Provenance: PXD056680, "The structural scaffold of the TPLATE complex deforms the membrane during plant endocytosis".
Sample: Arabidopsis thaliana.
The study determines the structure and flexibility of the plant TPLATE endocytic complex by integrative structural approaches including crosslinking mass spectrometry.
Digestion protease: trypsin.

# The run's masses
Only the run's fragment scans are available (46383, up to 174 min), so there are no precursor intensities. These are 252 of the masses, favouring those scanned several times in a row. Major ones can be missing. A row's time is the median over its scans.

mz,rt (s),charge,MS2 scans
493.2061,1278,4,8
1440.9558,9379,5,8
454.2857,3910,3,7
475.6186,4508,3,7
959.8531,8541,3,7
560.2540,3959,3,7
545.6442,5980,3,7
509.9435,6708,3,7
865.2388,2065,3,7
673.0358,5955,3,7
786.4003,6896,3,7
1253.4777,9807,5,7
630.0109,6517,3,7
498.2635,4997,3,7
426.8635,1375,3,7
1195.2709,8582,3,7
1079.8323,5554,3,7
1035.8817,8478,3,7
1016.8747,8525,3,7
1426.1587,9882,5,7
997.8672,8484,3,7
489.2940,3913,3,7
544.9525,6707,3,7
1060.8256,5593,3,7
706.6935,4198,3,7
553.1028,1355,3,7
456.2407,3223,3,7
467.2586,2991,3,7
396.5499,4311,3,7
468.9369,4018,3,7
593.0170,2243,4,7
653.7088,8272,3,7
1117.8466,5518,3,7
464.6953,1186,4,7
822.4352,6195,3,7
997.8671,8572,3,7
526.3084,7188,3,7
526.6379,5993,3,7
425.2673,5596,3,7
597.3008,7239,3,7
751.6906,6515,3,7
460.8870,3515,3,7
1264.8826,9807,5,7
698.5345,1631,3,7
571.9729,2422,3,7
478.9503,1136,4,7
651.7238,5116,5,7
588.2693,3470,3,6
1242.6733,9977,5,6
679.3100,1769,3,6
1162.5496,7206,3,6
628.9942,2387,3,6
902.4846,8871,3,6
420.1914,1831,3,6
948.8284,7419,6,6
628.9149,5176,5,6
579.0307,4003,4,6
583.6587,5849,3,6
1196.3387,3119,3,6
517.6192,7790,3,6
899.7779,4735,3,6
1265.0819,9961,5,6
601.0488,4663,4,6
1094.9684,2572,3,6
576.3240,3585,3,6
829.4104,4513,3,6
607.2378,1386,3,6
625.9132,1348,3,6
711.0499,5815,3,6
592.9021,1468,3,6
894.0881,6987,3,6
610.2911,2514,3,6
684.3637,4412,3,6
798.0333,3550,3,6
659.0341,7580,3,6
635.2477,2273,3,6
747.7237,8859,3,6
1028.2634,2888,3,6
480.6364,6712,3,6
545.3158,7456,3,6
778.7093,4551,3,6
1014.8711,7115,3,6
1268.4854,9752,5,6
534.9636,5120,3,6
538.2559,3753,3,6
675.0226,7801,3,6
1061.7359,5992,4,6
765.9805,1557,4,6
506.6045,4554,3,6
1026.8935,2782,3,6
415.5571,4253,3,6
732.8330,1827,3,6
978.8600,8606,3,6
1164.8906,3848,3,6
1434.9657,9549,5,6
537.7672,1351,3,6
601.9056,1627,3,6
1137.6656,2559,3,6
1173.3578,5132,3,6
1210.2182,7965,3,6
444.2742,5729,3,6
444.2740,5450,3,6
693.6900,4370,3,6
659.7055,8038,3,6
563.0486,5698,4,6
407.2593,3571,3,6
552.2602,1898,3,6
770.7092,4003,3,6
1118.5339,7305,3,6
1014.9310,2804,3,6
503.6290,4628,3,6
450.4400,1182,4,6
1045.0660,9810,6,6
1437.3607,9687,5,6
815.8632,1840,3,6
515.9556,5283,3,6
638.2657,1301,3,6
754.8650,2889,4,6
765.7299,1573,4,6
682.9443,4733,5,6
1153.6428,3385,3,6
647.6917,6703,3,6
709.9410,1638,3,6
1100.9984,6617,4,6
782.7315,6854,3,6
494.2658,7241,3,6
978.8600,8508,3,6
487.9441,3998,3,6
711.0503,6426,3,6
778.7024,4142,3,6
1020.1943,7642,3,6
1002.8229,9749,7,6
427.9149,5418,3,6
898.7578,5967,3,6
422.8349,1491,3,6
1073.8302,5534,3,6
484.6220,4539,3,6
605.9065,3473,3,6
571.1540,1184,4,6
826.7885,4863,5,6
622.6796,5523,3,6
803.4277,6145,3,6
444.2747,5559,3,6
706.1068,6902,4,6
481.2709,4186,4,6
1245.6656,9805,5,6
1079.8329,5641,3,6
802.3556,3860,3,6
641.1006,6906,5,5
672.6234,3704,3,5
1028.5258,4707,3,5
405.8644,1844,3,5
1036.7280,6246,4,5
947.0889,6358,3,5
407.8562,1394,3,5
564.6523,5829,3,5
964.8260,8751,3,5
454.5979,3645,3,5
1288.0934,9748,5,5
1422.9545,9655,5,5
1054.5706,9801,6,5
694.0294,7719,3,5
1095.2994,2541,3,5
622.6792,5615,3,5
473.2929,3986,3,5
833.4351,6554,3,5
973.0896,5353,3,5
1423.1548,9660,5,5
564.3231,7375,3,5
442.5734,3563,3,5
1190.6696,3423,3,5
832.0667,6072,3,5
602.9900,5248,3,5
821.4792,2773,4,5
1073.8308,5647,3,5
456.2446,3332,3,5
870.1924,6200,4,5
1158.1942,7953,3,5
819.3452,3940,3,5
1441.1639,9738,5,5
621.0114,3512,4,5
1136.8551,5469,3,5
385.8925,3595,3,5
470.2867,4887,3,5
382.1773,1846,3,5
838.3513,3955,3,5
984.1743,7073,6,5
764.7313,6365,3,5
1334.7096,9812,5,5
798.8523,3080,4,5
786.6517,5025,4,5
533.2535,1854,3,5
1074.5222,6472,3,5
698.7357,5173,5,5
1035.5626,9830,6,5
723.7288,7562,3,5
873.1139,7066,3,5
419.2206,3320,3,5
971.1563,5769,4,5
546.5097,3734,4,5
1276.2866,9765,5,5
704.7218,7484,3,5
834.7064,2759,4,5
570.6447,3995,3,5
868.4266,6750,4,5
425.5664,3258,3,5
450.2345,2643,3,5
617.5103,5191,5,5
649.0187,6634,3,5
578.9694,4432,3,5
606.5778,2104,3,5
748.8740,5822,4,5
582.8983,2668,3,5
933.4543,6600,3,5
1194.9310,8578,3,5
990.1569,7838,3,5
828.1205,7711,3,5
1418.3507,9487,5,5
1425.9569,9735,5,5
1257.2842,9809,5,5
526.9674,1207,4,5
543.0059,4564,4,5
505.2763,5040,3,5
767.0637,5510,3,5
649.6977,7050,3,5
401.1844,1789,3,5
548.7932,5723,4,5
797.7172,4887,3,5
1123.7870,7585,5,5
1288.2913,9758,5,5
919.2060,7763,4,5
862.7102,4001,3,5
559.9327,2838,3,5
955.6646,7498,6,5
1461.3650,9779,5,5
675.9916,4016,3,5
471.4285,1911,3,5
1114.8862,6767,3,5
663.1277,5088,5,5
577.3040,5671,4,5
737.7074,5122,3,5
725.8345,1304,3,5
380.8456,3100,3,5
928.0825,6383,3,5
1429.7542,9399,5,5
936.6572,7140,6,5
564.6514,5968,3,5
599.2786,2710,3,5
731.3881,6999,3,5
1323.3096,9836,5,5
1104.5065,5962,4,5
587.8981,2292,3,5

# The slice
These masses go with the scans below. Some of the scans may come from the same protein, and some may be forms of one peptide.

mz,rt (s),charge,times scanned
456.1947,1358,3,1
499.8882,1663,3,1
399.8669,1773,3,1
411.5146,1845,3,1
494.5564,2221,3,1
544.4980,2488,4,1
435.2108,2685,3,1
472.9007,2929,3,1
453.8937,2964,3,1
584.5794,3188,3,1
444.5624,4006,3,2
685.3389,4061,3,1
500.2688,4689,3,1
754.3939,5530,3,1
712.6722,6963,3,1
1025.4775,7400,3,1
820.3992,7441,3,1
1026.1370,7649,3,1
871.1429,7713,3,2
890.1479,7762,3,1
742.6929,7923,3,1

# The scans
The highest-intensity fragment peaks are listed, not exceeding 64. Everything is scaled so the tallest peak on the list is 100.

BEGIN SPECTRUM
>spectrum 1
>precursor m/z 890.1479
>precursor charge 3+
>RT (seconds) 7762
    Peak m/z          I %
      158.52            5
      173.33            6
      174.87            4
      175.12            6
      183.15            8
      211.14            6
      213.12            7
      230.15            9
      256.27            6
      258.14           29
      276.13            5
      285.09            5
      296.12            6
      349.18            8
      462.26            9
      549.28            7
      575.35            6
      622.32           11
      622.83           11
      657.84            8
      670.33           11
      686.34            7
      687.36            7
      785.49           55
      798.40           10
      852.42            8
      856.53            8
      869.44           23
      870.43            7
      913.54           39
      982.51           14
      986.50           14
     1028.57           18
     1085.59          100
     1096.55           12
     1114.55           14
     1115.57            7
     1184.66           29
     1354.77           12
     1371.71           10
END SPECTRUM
Suggested sequence: [+57.0215]-LSPDTVQAINFAGLVGDGAPLIISSR
ID confidence: 0.60
Source protein: Syndetin (At2g27900, A0A178VVF6), if the peptide is right
Assignments: y1 = 175.12 | y3 = 349.18 | y4 = 462.26 | y5 = 575.35 | y7 = 785.49 | y8 = 856.53 | y9 = 913.54 | y10 = 1028.57 | y11 = 1085.59 | y12 = 1184.66 | y14 = 1354.77 | b2 = 258.14 | b6 = 670.33 | b7 = 798.40 | b8 = 869.44 | b9 = 982.51 | b10 = 1096.55 | b13 = 1371.71 | b8-17 = 852.42 | a2 = 230.15 | int. PL-28 = 183.15 | int. PL = 211.14 | int. FAG = 276.13

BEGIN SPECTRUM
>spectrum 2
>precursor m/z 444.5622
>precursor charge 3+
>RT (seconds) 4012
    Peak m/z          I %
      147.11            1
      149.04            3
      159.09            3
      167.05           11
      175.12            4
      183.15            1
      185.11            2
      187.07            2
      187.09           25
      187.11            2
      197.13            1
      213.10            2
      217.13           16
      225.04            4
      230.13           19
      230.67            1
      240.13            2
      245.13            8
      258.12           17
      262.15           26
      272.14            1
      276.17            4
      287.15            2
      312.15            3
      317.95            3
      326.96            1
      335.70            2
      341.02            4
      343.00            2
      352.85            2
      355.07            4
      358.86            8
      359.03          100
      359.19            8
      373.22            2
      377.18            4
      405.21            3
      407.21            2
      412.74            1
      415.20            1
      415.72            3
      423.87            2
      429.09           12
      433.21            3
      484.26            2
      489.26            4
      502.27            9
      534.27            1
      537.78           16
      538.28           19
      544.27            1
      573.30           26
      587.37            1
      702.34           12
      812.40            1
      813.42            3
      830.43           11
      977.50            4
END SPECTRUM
Suggested sequence: AWPFKEPVDSR
ID confidence: 0.99
Source protein: Histone acetyltransferase GCN5 (HAG1, Q9AR19)
Assignments: y1 = 175.12 | y2 = 262.15 | y3 = 377.18 | y5 = 573.30 | y5^2+ = 287.15 | y6 = 702.34 | y7 = 830.43 | y7^2+ = 415.72 | y8 = 977.50 | y8^2+ = 489.26 | y9^2+ = 537.78 | y9^3+ = 358.86 | b2 = 258.12 | y2-17 = 245.13 | y7-17^2+ = 407.21 | a2 = 230.13 | int. PVD = 312.15 | int. FKE = 405.21 | int. PFKE = 502.27 | immonium W = 159.09 | y9^3+ isotope = 359.19 | y9^2+ isotope = 538.28

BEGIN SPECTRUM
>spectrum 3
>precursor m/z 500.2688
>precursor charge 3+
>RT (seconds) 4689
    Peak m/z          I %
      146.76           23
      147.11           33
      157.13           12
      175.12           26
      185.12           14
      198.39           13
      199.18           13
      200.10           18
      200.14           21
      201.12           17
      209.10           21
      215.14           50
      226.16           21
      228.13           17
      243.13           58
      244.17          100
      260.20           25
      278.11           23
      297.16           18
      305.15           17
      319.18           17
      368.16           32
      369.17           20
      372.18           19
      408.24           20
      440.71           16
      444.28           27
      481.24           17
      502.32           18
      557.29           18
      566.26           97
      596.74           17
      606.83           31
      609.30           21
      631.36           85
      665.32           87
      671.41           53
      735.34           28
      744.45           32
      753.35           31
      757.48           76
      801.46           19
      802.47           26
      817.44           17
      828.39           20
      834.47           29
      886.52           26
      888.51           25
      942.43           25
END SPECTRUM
Suggested sequence: HAIEDVYNISLPK
ID confidence: 0.99
Source protein: GTPase LSG1-1 (LSG1-1, Q9SHS8)
Assignments: y1 = 147.11 | y2 = 244.17 | y4 = 444.28 | y6 = 671.41 | y7 = 834.47 | b2 = 209.10 | b5 = 566.26 | b6 = 665.32 | b7 = 828.39 | b8 = 942.43 | y2-18 = 226.16 | y7-17 = 817.44

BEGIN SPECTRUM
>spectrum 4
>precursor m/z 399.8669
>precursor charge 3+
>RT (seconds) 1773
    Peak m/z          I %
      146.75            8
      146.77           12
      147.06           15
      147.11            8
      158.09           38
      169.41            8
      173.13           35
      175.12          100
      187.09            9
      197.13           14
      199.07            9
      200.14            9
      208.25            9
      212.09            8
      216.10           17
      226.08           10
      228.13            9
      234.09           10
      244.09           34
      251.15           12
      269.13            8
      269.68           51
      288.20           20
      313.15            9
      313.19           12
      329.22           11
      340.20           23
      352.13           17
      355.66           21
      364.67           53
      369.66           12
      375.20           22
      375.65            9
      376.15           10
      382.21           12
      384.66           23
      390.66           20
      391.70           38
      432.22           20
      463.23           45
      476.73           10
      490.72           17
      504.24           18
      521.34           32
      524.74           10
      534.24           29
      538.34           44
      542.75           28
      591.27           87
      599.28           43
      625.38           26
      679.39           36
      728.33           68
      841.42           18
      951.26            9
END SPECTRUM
Suggested sequence: INEIHSEAER
ID confidence: 0.99
Source protein: Eukaryotic translation initiation factor isoform 4G-2 (EIF(ISO)4G2, O82233)
Assignments: y1 = 175.12 | y3 = 375.20 | y4 = 504.24 | y5 = 591.27 | y6 = 728.33 | y6^2+ = 364.67 | y7 = 841.42 | y9^2+ = 542.75 | b2 = 228.13 | y1-17 = 158.09 | y6-18^2+ = 355.66 | y8-18^2+ = 476.73 | y9-17^2+ = 534.24 | a2 = 200.14

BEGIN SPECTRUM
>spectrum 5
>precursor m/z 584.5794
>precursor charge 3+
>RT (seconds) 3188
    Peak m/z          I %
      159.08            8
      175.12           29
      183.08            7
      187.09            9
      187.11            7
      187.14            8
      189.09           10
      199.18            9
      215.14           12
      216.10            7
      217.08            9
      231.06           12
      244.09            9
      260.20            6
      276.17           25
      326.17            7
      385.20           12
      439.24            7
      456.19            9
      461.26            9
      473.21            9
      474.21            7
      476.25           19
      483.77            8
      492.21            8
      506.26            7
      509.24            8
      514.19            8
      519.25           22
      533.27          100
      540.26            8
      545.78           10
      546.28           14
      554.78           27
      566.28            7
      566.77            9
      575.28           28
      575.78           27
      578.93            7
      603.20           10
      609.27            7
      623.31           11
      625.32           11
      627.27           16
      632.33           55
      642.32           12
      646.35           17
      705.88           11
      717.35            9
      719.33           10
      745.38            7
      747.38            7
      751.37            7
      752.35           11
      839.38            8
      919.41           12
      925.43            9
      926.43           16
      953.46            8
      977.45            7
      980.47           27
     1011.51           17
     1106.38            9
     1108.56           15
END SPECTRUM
Suggested sequence: DDENETADDTLGAETR
ID confidence: 0.99
Source protein: GTPase LSG1-1 (LSG1-1, Q9SHS8)
Assignments: y1 = 175.12 | y2 = 276.17 | y4 = 476.25 | y5 = 533.27 | y6 = 646.35 | y9 = 977.45 | y11^2+ = 575.28 | b2 = 231.06 | b5 = 603.20 | b10 = 1106.38 | y11-18^2+ = 566.28

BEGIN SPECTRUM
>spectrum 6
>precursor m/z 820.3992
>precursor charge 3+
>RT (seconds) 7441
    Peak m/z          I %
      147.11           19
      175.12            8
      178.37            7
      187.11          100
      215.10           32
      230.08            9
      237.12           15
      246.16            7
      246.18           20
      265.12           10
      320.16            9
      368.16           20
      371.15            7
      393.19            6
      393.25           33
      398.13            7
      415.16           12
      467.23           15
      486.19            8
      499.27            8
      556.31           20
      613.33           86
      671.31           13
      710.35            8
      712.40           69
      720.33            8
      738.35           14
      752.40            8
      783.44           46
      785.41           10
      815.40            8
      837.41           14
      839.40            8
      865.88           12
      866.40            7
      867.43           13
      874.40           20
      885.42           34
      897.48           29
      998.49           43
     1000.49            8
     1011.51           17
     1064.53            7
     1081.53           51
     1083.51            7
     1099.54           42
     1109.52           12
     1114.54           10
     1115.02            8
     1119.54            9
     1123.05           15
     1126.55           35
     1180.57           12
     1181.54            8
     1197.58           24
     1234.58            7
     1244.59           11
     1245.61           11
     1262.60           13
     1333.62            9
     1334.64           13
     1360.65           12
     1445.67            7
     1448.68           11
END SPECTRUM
Suggested sequence: DVDGLTHFLTYADNNAVGYFVK
ID confidence: 0.99
Source protein: Histone acetyltransferase GCN5 (HAG1, Q9AR19)
Assignments: y1 = 147.11 | y2 = 246.18 | y3 = 393.25 | y4 = 556.31 | y5 = 613.33 | y6 = 712.40 | y7 = 783.44 | y8 = 897.48 | y9 = 1011.51 | y10 = 1126.55 | y11 = 1197.58 | y12 = 1360.65 | y20^2+ = 1123.05 | b2 = 215.10 | b7 = 738.35 | b8 = 885.42 | b9 = 998.49 | b10 = 1099.54 | b11 = 1262.60 | b13 = 1448.68 | b16^2+ = 874.40 | y10-17 = 1109.52 | y11-17 = 1180.57 | y20-17^2+ = 1114.54 | b7-18 = 720.33 | b10-18 = 1081.53 | b11-18 = 1244.59 | b16-17^2+ = 865.88 | a2 = 187.11 | a7 = 710.35 | int. DN = 230.08 | int. TY-28 = 237.12 | int. TY = 265.12 | int. VGY = 320.16 | int. GYF = 368.16 | int. ADNN = 415.16 | int. VGYF = 467.23 | int. LTHF = 499.27

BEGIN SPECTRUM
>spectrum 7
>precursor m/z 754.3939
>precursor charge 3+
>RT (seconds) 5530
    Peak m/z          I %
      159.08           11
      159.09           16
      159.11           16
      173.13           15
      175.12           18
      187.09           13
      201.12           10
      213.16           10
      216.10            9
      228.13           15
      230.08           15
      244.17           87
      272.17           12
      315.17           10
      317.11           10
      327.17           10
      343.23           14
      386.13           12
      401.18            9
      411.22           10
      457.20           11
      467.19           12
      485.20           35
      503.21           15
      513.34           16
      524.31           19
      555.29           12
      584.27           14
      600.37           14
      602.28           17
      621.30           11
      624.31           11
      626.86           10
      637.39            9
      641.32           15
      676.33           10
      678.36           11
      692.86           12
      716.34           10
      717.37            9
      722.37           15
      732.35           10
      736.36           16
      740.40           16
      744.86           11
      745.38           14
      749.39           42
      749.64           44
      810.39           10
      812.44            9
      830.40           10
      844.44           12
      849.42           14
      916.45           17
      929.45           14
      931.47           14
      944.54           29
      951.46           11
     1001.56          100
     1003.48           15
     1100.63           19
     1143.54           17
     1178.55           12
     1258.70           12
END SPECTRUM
Suggested sequence: DGGSSVVGTGVSGTVGGSSISGLVPK
ID confidence: 0.99
Source protein: Histone acetyltransferase GCN5 (HAG1, Q9AR19)
Assignments: y2 = 244.17 | y3 = 343.23 | y5 = 513.34 | y6 = 600.37 | y10 = 944.54 | y11 = 1001.56 | y12 = 1100.63 | y14 = 1258.70 | b3 = 230.08 | b4 = 317.11 | b6 = 503.21 | b7 = 602.28 | b11 = 916.45 | b12 = 1003.48 | b5-18 = 386.13 | b6-18 = 485.20 | b7-18 = 584.27 | b14-18 = 1143.54 | int. GT = 159.08 | int. TV-28 = 173.13 | int. TV = 201.12 | int. LV = 213.16 | int. GTG = 216.10 | int. VGTG = 315.17

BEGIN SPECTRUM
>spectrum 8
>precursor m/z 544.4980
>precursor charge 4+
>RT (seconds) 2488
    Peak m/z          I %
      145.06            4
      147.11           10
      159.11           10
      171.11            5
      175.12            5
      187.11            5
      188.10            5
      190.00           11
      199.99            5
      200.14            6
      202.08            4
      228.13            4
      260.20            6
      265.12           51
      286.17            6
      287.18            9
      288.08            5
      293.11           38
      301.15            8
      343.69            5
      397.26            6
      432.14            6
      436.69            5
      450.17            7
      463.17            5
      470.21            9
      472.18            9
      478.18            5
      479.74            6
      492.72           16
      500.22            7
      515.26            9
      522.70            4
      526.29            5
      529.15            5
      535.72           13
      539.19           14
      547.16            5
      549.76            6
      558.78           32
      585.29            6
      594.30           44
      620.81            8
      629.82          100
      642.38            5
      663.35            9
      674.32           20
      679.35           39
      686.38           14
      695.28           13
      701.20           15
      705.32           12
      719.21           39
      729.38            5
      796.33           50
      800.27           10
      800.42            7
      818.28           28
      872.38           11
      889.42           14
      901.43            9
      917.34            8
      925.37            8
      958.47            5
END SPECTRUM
Suggested sequence: SGGDDDGDVVAASASAHHEHIK
ID confidence: 0.99
Source protein: Universal stress protein PHOS32 (PHOS32, Q8VYN9)
Assignments: y1 = 147.11 | y2 = 260.20 | y3 = 397.26 | y4 = 526.29 | y5 = 663.35 | y6 = 800.42 | y8 = 958.47 | y8^2+ = 479.74 | y9^2+ = 515.26 | y10^2+ = 558.78 | y11^2+ = 594.30 | y12^2+ = 629.82 | y13^2+ = 679.35 | b2 = 145.06 | b3 = 202.08 | b5 = 432.14 | b6 = 547.16 | b8 = 719.21 | b9 = 818.28 | b10 = 917.34 | y11-18^2+ = 585.29 | y12-18^2+ = 620.81 | b6-18 = 529.15 | b8-18 = 701.20 | b9-18 = 800.27 | int. VA = 171.11 | int. GDD = 288.08 | int. AASA = 301.15

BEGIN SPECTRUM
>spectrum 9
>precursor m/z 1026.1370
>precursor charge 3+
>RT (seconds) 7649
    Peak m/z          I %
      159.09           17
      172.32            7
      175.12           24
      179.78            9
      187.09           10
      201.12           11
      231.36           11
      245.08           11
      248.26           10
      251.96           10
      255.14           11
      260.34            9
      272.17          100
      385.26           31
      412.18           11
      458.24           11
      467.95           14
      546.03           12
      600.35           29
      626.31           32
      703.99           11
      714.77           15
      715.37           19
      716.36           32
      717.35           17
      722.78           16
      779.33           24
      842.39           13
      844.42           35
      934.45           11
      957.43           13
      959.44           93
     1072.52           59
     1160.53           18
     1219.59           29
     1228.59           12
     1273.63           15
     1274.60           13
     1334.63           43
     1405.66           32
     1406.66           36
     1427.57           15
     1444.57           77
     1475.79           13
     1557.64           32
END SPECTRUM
Suggested sequence: IN[+0.9840]GGSPVSEDENEDLLADFIDEDSQLPR as its M+1 isotope
ID confidence: 0.90
Source protein: Syndetin (At2g27900, A0A178VVF6)
Assignments: y1 = 175.12 | y2 = 272.17 | y3 = 385.26 | y5 = 600.35 | y6 = 715.37 | y7 = 844.42 | y8 = 959.44 | y9 = 1072.52 | y10 = 1219.59 | y11 = 1334.63 | y12 = 1405.66 | b7 = 626.31 | b9 = 842.39 | b10 = 957.43 | b14 = 1444.57 | b15 = 1557.64 | y2-17 = 255.14 | b5-18 = 412.18 | b14-17 = 1427.57 | a2 = 201.12 | int. ED = 245.08 | y12 isotope = 1406.66

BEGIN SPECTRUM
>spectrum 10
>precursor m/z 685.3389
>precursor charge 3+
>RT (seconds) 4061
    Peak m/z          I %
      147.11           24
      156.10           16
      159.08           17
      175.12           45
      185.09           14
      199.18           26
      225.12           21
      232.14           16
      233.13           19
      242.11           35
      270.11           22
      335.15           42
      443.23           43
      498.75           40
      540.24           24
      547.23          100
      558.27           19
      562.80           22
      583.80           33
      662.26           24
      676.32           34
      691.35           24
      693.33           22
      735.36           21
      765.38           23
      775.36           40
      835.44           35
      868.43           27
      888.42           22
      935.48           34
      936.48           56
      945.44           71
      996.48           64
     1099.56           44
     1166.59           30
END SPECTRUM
Suggested sequence: [+57.0215]-IGRPTDNGQIGIIDPDC[+57.0215]R
ID confidence: 0.50
Lower-ranked matches: IGRPTD[+57.0215]NGQIGIIDPDC[+57.0215]R (confidence 0.10)
Source protein: DNA damage-binding protein 1a (DDB1A, Q9M0V3) (or a close relative), if the peptide is right
Assignments (best match): y1 = 175.12 | y2 = 335.15 | y4 = 547.23 | y5 = 662.26 | y6 = 775.36 | y7 = 888.42 | y8 = 945.44 | b8 = 868.43 | b9 = 996.48 | b9^2+ = 498.75 | b11 = 1166.59 | b11^2+ = 583.80 | b4-18^2+ = 232.14

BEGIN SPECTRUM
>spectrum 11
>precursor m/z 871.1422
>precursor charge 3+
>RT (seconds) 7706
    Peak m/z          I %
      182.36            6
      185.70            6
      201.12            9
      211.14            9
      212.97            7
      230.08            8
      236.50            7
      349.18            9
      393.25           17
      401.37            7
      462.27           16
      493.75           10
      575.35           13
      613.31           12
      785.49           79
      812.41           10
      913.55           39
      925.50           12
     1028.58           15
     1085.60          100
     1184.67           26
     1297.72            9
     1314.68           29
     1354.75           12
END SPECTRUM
Suggested sequence: LSPDTVQAINFAGLVGDGAPLIISSR
ID confidence: 0.99
Source protein: Syndetin (At2g27900, A0A178VVF6)
Assignments: y3 = 349.18 | y4 = 462.27 | y5 = 575.35 | y7 = 785.49 | y7^2+ = 393.25 | y9 = 913.55 | y10 = 1028.58 | y11 = 1085.60 | y12 = 1184.67 | y14 = 1354.75 | b2 = 201.12 | b8 = 812.41 | b9 = 925.50 | b13 = 1314.68 | int. PL = 211.14 | int. GDG = 230.08

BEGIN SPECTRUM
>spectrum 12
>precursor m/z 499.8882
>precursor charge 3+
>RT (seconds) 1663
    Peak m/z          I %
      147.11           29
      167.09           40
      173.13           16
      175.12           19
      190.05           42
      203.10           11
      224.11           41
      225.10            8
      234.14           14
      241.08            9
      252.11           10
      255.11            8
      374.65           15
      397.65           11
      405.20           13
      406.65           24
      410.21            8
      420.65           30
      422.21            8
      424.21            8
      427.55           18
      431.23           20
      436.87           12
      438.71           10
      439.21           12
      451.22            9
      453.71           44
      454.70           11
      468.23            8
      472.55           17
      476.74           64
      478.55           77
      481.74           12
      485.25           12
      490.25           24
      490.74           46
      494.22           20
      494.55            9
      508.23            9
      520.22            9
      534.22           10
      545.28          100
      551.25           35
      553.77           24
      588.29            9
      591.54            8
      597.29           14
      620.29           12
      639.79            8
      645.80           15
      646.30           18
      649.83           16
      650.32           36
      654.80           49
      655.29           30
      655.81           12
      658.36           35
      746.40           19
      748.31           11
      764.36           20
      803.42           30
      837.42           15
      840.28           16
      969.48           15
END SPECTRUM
Suggested sequence: [+42.0106]-M[+15.9949]DSHSSHLNAANR
ID confidence: 0.99
Source protein: Histone acetyltransferase GCN5 (HAG1, Q9AR19)
Assignments: y1 = 175.12 | y4 = 431.23 | y5 = 545.28 | y6 = 658.36 | y9 = 969.48 | y9^2+ = 485.25 | y10^2+ = 553.77 | y11^2+ = 597.29 | y12^2+ = 654.80 | y12^3+ = 436.87 | b1 = 190.05 | b7 = 840.28 | b7^2+ = 420.65 | b9^2+ = 534.22 | y11-18^2+ = 588.29 | y12-18^2+ = 645.80 | b2-64 = 241.08 | precursor-64^3+ = 478.55 | y12-18^2+ isotope = 646.30

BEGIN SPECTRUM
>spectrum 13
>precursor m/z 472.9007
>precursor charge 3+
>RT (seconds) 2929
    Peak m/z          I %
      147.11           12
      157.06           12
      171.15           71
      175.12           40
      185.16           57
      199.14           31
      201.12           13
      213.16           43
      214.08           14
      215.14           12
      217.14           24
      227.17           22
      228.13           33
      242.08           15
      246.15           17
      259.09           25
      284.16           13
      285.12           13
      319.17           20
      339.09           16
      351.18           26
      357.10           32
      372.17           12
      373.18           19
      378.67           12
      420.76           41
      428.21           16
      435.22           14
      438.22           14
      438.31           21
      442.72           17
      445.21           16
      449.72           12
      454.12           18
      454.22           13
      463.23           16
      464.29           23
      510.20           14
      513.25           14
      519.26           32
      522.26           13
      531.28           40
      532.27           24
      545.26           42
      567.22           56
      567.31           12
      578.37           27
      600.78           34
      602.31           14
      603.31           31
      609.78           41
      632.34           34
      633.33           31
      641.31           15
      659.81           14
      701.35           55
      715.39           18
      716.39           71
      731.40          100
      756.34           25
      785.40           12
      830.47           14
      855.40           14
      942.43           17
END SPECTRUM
Suggested sequence: VVEFSVDQH[+57.0215]GSR
ID confidence: 0.75
Source protein: Pumilio homolog 5 (APUM5, Q9LJX4), if the peptide is right
Assignments: y1 = 175.12 | y3 = 319.17 | y4 = 513.25 | y5 = 641.31 | y6 = 756.34 | y6^2+ = 378.67 | y7 = 855.40 | y7^2+ = 428.21 | y8 = 942.43 | y9^2+ = 545.26 | y10^2+ = 609.78 | b2 = 199.14 | y10-18^2+ = 600.78 | a2 = 171.15

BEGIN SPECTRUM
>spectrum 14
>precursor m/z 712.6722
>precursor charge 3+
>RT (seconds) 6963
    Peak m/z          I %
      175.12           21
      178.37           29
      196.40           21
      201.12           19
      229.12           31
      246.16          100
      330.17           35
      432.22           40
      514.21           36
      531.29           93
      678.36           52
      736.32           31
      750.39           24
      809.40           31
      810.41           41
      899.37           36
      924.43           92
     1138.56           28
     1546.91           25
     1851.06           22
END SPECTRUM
Suggested sequence: VESEQYYVTLDMFVADAR
ID confidence: 0.99
Source protein: Histone acetyltransferase GCN5 (HAG1, Q9AR19)
Assignments: y1 = 175.12 | y2 = 246.16 | y4 = 432.22 | y5 = 531.29 | y6 = 678.36 | y7 = 809.40 | y8 = 924.43 | y10 = 1138.56 | b2 = 229.12 | b6 = 736.32 | b7 = 899.37 | a2 = 201.12 | int. TLD = 330.17

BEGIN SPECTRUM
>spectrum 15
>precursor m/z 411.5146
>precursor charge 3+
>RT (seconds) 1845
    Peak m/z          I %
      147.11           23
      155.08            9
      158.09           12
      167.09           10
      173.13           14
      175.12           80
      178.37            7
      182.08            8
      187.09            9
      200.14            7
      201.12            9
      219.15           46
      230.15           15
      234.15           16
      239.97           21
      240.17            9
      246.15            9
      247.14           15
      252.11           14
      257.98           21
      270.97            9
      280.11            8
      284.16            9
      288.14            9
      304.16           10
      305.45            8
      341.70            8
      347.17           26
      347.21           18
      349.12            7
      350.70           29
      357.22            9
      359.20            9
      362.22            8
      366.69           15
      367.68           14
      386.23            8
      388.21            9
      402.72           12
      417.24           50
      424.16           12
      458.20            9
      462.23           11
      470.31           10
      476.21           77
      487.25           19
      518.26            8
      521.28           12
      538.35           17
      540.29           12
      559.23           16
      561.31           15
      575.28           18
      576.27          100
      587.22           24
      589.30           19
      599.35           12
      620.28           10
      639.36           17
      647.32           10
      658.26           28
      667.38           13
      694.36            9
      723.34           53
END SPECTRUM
Suggested sequence: NHDGYAVEGDR
ID confidence: 0.99
Source protein: Purple acid phosphatase 10 (PAP10, Q9SIV9)
Assignments: y1 = 175.12 | y3 = 347.17 | y4 = 476.21 | y5 = 575.28 | y5^2+ = 288.14 | b2 = 252.11 | b4 = 424.16 | b5 = 587.22 | b6 = 658.26 | y1-17 = 158.09 | y4-18 = 458.20 | b3-18 = 349.12 | a5 = 559.23

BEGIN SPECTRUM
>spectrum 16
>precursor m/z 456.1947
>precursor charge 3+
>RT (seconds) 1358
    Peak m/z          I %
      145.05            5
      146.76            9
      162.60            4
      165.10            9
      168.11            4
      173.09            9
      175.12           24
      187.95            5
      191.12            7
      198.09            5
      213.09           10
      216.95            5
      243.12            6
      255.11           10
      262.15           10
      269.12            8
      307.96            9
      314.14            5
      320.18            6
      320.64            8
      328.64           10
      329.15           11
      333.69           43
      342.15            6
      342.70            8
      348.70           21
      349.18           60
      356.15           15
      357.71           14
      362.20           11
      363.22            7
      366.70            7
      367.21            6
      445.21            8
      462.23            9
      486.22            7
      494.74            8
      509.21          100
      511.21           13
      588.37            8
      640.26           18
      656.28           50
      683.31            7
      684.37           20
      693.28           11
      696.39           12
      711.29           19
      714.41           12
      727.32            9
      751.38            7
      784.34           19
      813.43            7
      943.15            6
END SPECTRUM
Suggested sequence: unknown

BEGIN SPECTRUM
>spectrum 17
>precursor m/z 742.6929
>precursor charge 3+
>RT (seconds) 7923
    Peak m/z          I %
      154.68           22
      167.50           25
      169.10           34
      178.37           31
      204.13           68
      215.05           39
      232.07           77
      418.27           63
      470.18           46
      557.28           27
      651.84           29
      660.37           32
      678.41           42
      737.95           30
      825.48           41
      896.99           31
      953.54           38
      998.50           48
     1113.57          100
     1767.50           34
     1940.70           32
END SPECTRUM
Suggested sequence: AC[+57.0215]PAEGDVEALC[+57.0215]QFFITIGK
ID confidence: 0.90
Source protein: Eukaryotic translation initiation factor isoform 4G-2 (EIF(ISO)4G2, O82233)
Assignments: y2 = 204.13 | y4 = 418.27 | y6 = 678.41 | y7 = 825.48 | y8 = 953.54 | y9 = 1113.57 | y9^2+ = 557.28 | b2 = 232.07 | int. PA = 169.10 | int. PAEGD = 470.18

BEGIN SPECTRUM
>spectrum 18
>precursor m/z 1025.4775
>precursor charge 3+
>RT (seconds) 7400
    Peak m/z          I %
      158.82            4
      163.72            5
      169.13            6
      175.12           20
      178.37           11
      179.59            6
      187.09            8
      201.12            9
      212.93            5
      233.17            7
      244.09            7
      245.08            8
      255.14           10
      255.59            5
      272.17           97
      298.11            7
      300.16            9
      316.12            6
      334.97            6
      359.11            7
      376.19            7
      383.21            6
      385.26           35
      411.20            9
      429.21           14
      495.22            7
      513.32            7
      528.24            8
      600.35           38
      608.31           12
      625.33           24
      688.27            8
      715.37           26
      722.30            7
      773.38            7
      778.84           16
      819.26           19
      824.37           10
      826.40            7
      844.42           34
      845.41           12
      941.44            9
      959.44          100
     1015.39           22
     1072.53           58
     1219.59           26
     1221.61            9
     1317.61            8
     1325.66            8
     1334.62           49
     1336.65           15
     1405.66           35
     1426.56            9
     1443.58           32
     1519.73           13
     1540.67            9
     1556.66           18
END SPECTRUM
Suggested sequence: INGGSPVSEDENEDLLADFIDEDSQLPR
ID confidence: 0.99
Source protein: Syndetin (At2g27900, A0A178VVF6)
Assignments: y1 = 175.12 | y2 = 272.17 | y3 = 385.26 | y4 = 513.32 | y5 = 600.35 | y6 = 715.37 | y7 = 844.42 | y8 = 959.44 | y9 = 1072.53 | y10 = 1219.59 | y11 = 1334.62 | y12 = 1405.66 | b5 = 429.21 | b7 = 625.33 | b14 = 1443.58 | b15 = 1556.66 | y2-17 = 255.14 | y7-18 = 826.40 | y8-18 = 941.44 | y11-17 = 1317.61 | b5-18 = 411.20 | b7-17 = 608.31 | b9-17 = 824.37 | b14-17 = 1426.56 | int. EN = 244.09 | int. ED = 245.08 | int. LAD = 300.16 | int. NGGS = 316.12 | int. DFI = 376.19

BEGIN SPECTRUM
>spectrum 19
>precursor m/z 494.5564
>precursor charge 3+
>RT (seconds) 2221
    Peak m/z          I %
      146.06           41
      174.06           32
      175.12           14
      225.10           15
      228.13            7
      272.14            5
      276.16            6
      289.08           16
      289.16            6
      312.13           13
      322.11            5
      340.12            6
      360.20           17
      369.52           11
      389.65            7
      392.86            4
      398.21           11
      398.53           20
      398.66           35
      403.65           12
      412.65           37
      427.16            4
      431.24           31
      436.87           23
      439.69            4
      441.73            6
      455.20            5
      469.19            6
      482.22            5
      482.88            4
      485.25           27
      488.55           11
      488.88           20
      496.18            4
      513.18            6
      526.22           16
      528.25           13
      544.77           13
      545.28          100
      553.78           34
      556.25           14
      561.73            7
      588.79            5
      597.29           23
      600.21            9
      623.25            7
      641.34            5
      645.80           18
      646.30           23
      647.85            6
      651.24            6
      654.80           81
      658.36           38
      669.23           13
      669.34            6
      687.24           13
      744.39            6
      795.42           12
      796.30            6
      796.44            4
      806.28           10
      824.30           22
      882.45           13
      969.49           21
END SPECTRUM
Relative to scan 12, the neutral mass is about 16.00 Da lighter. The peaks in common include that scan's y5, y6, y9, y9^2+, y10^2+, y11^2+, y12^2+ and y12^3+. Shifted by that mass, divided by the ion's charge: scan 12's b1 to 174.06, b7 to 824.30, b7^2+ to 412.65, b9^2+ to 526.22.
Suggested sequence: [+42.0106]-MDSHSSHLNAANR
ID confidence: 0.99
Source protein: Histone acetyltransferase GCN5 (HAG1, Q9AR19)
Assignments: y1 = 175.12 | y2 = 289.16 | y3 = 360.20 | y4 = 431.24 | y5 = 545.28 | y6 = 658.36 | y7 = 795.42 | y7^2+ = 398.21 | y8 = 882.45 | y8^2+ = 441.73 | y9 = 969.49 | y9^2+ = 485.25 | y10^2+ = 553.78 | y10^3+ = 369.52 | y11^2+ = 597.29 | y11^3+ = 398.53 | y12^2+ = 654.80 | y12^3+ = 436.87 | b1 = 174.06 | b2 = 289.08 | b4 = 513.18 | b5 = 600.21 | b6 = 687.24 | b7 = 824.30 | b7^2+ = 412.65 | b8^2+ = 469.19 | b9^2+ = 526.22 | b10^2+ = 561.73 | y2-17 = 272.14 | y5-17 = 528.25 | y10-18^2+ = 544.77 | y12-18^2+ = 645.80 | y12-17^2+ = 646.30 | b6-18 = 669.23 | b7-18 = 806.28 | b7-18^2+ = 403.65 | a1 = 146.06 | a7 = 796.30 | precursor-18^3+ = 488.55 | precursor-17^3+ = 488.88 | int. SH = 225.10 | int. LN = 228.13 | int. SHS = 312.13 | int. DSH-18 = 322.11 | int. DSH = 340.12 | int. DSHS = 427.16

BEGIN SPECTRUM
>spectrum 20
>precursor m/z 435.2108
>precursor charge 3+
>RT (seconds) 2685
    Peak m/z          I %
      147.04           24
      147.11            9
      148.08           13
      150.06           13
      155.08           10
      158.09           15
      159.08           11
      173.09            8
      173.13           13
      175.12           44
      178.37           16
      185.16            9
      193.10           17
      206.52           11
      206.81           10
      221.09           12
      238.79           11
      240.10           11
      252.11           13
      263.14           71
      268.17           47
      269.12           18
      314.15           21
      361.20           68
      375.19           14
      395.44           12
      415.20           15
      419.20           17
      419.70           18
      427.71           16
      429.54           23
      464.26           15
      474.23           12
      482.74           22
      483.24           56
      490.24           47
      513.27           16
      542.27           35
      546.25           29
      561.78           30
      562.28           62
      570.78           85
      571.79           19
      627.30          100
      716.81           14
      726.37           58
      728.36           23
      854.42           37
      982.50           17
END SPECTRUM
Suggested sequence: YGTQQVHEWR
ID confidence: 0.99
Source protein: 2,3-bisphosphoglycerate-dependent phosphoglycerate mutase 2 (gpmA2, F4I8M8)
Assignments: y1 = 175.12 | y2 = 361.20 | y3 = 490.24 | y4 = 627.30 | y4^2+ = 314.15 | y5 = 726.37 | y6 = 854.42 | y6^2+ = 427.71 | y7 = 982.50 | y8^2+ = 542.27 | y9^2+ = 570.78 | b2 = 221.09 | y1-17 = 158.09 | y6-17^2+ = 419.20 | y7-18^2+ = 482.74 | y7-17^2+ = 483.24 | y9-18^2+ = 561.78 | y9-17^2+ = 562.28 | a2 = 193.10 | precursor-17^3+ = 429.54 | int. GT = 159.08

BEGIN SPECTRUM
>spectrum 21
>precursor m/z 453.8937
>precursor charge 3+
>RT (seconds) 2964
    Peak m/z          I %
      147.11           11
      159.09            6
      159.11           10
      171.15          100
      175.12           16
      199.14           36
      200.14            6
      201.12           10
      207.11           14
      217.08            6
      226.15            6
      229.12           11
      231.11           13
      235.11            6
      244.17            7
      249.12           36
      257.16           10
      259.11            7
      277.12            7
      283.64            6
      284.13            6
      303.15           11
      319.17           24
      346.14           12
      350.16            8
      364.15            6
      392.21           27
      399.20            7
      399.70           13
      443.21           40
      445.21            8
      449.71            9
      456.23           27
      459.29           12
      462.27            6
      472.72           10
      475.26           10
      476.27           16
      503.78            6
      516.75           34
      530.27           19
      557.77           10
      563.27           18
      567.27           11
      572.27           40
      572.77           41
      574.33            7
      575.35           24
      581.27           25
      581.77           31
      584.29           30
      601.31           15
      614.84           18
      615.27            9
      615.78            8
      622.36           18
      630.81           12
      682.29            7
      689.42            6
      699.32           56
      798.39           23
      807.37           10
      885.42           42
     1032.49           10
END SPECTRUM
Suggested sequence: VVEFSVDQHGSR
ID confidence: 0.99
Source protein: Pumilio homolog 5 (APUM5, Q9LJX4)
Assignments: y1 = 175.12 | y3 = 319.17 | y4 = 456.23 | y5 = 584.29 | y6 = 699.32 | y6^2+ = 350.16 | y7 = 798.39 | y7^2+ = 399.70 | y8 = 885.42 | y8^2+ = 443.21 | y9 = 1032.49 | y9^2+ = 516.75 | y10^2+ = 581.27 | y11^2+ = 630.81 | b2 = 199.14 | y5-17 = 567.27 | y5-18^2+ = 283.64 | y5-17^2+ = 284.13 | y6-17 = 682.29 | y10-18^2+ = 572.27 | a2 = 171.15 | int. VE-28 = 201.12 | int. FS-28 = 207.11 | int. VE = 229.12 | int. FS = 235.11 | int. EF-28 = 249.12 | int. EF-18 = 259.11 | int. EF = 277.12 | int. EFS-18 = 346.14 | int. EFS = 364.15 | y10-18^2+ isotope = 572.77 | y10^2+ isotope = 581.77

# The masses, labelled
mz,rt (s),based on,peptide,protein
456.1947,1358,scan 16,unknown,-
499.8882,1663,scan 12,[+42.0106]-M[+15.9949]DSHSSHLNAANR,HAG1
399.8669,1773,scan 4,INEIHSEAER,EIF(ISO)4G2
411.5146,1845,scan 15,NHDGYAVEGDR,PAP10
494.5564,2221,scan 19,[+42.0106]-MDSHSSHLNAANR,HAG1
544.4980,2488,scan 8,SGGDDDGDVVAASASAHHEHIK,PHOS32
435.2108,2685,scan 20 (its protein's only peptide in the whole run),YGTQQVHEWR,gpmA2 (rests on one peptide)
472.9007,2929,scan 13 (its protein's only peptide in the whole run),VVEFSVDQH[+57.0215]GSR (uncertain),"APUM5, if the peptide is right (rests on one peptide)"
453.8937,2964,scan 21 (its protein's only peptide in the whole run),VVEFSVDQHGSR,APUM5 (rests on one peptide)
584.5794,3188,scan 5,DDENETADDTLGAETR,LSG1-1
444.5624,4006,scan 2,AWPFKEPVDSR,HAG1
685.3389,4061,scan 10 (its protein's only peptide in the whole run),[+57.0215]-IGRPTDNGQIGIIDPDC[+57.0215]R (uncertain),"DDB1A (or a close relative), if the peptide is right (rests on one peptide)"
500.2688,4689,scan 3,HAIEDVYNISLPK,LSG1-1
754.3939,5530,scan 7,DGGSSVVGTGVSGTVGGSSISGLVPK,HAG1
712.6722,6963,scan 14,VESEQYYVTLDMFVADAR,HAG1
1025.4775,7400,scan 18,INGGSPVSEDENEDLLADFIDEDSQLPR,Syndetin (A0A178VVF6)
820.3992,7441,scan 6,DVDGLTHFLTYADNNAVGYFVK,HAG1
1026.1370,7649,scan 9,IN[+0.9840]GGSPVSEDENEDLLADFIDEDSQLPR as its M+1 isotope,Syndetin (A0A178VVF6)
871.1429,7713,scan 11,LSPDTVQAINFAGLVGDGAPLIISSR,Syndetin (A0A178VVF6)
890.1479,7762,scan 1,[+57.0215]-LSPDTVQAINFAGLVGDGAPLIISSR (uncertain),"Syndetin (A0A178VVF6), if the peptide is right"
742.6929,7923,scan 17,AC[+57.0215]PAEGDVEALC[+57.0215]QFFITIGK,EIF(ISO)4G2

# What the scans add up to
- Scans 2, 6, 7, 12, 14 and 19: 5 peptides of Histone acetyltransferase GCN5 (HAG1, Q9AR19). These scans cover residues 1-13, 159-184, 318-339, 477-487 and 509-526 of its 568 residues.
- Scans 3 and 5: 2 peptides of GTPase LSG1-1 (LSG1-1, Q9SHS8). These scans cover residues 399-411 and 474-489 of its 537 residues.
- Scans 4 and 17: 2 peptides of Eukaryotic translation initiation factor isoform 4G-2 (EIF(ISO)4G2, O82233). These scans cover residues 335-354 and 413-422 of its 747 residues.
- Scans 9, 11 and 18: 2 peptides of Syndetin (At2g27900, A0A178VVF6). These scans cover residues 612-637 and 716-743 of its 1124 residues. Scan 1 may belong here too.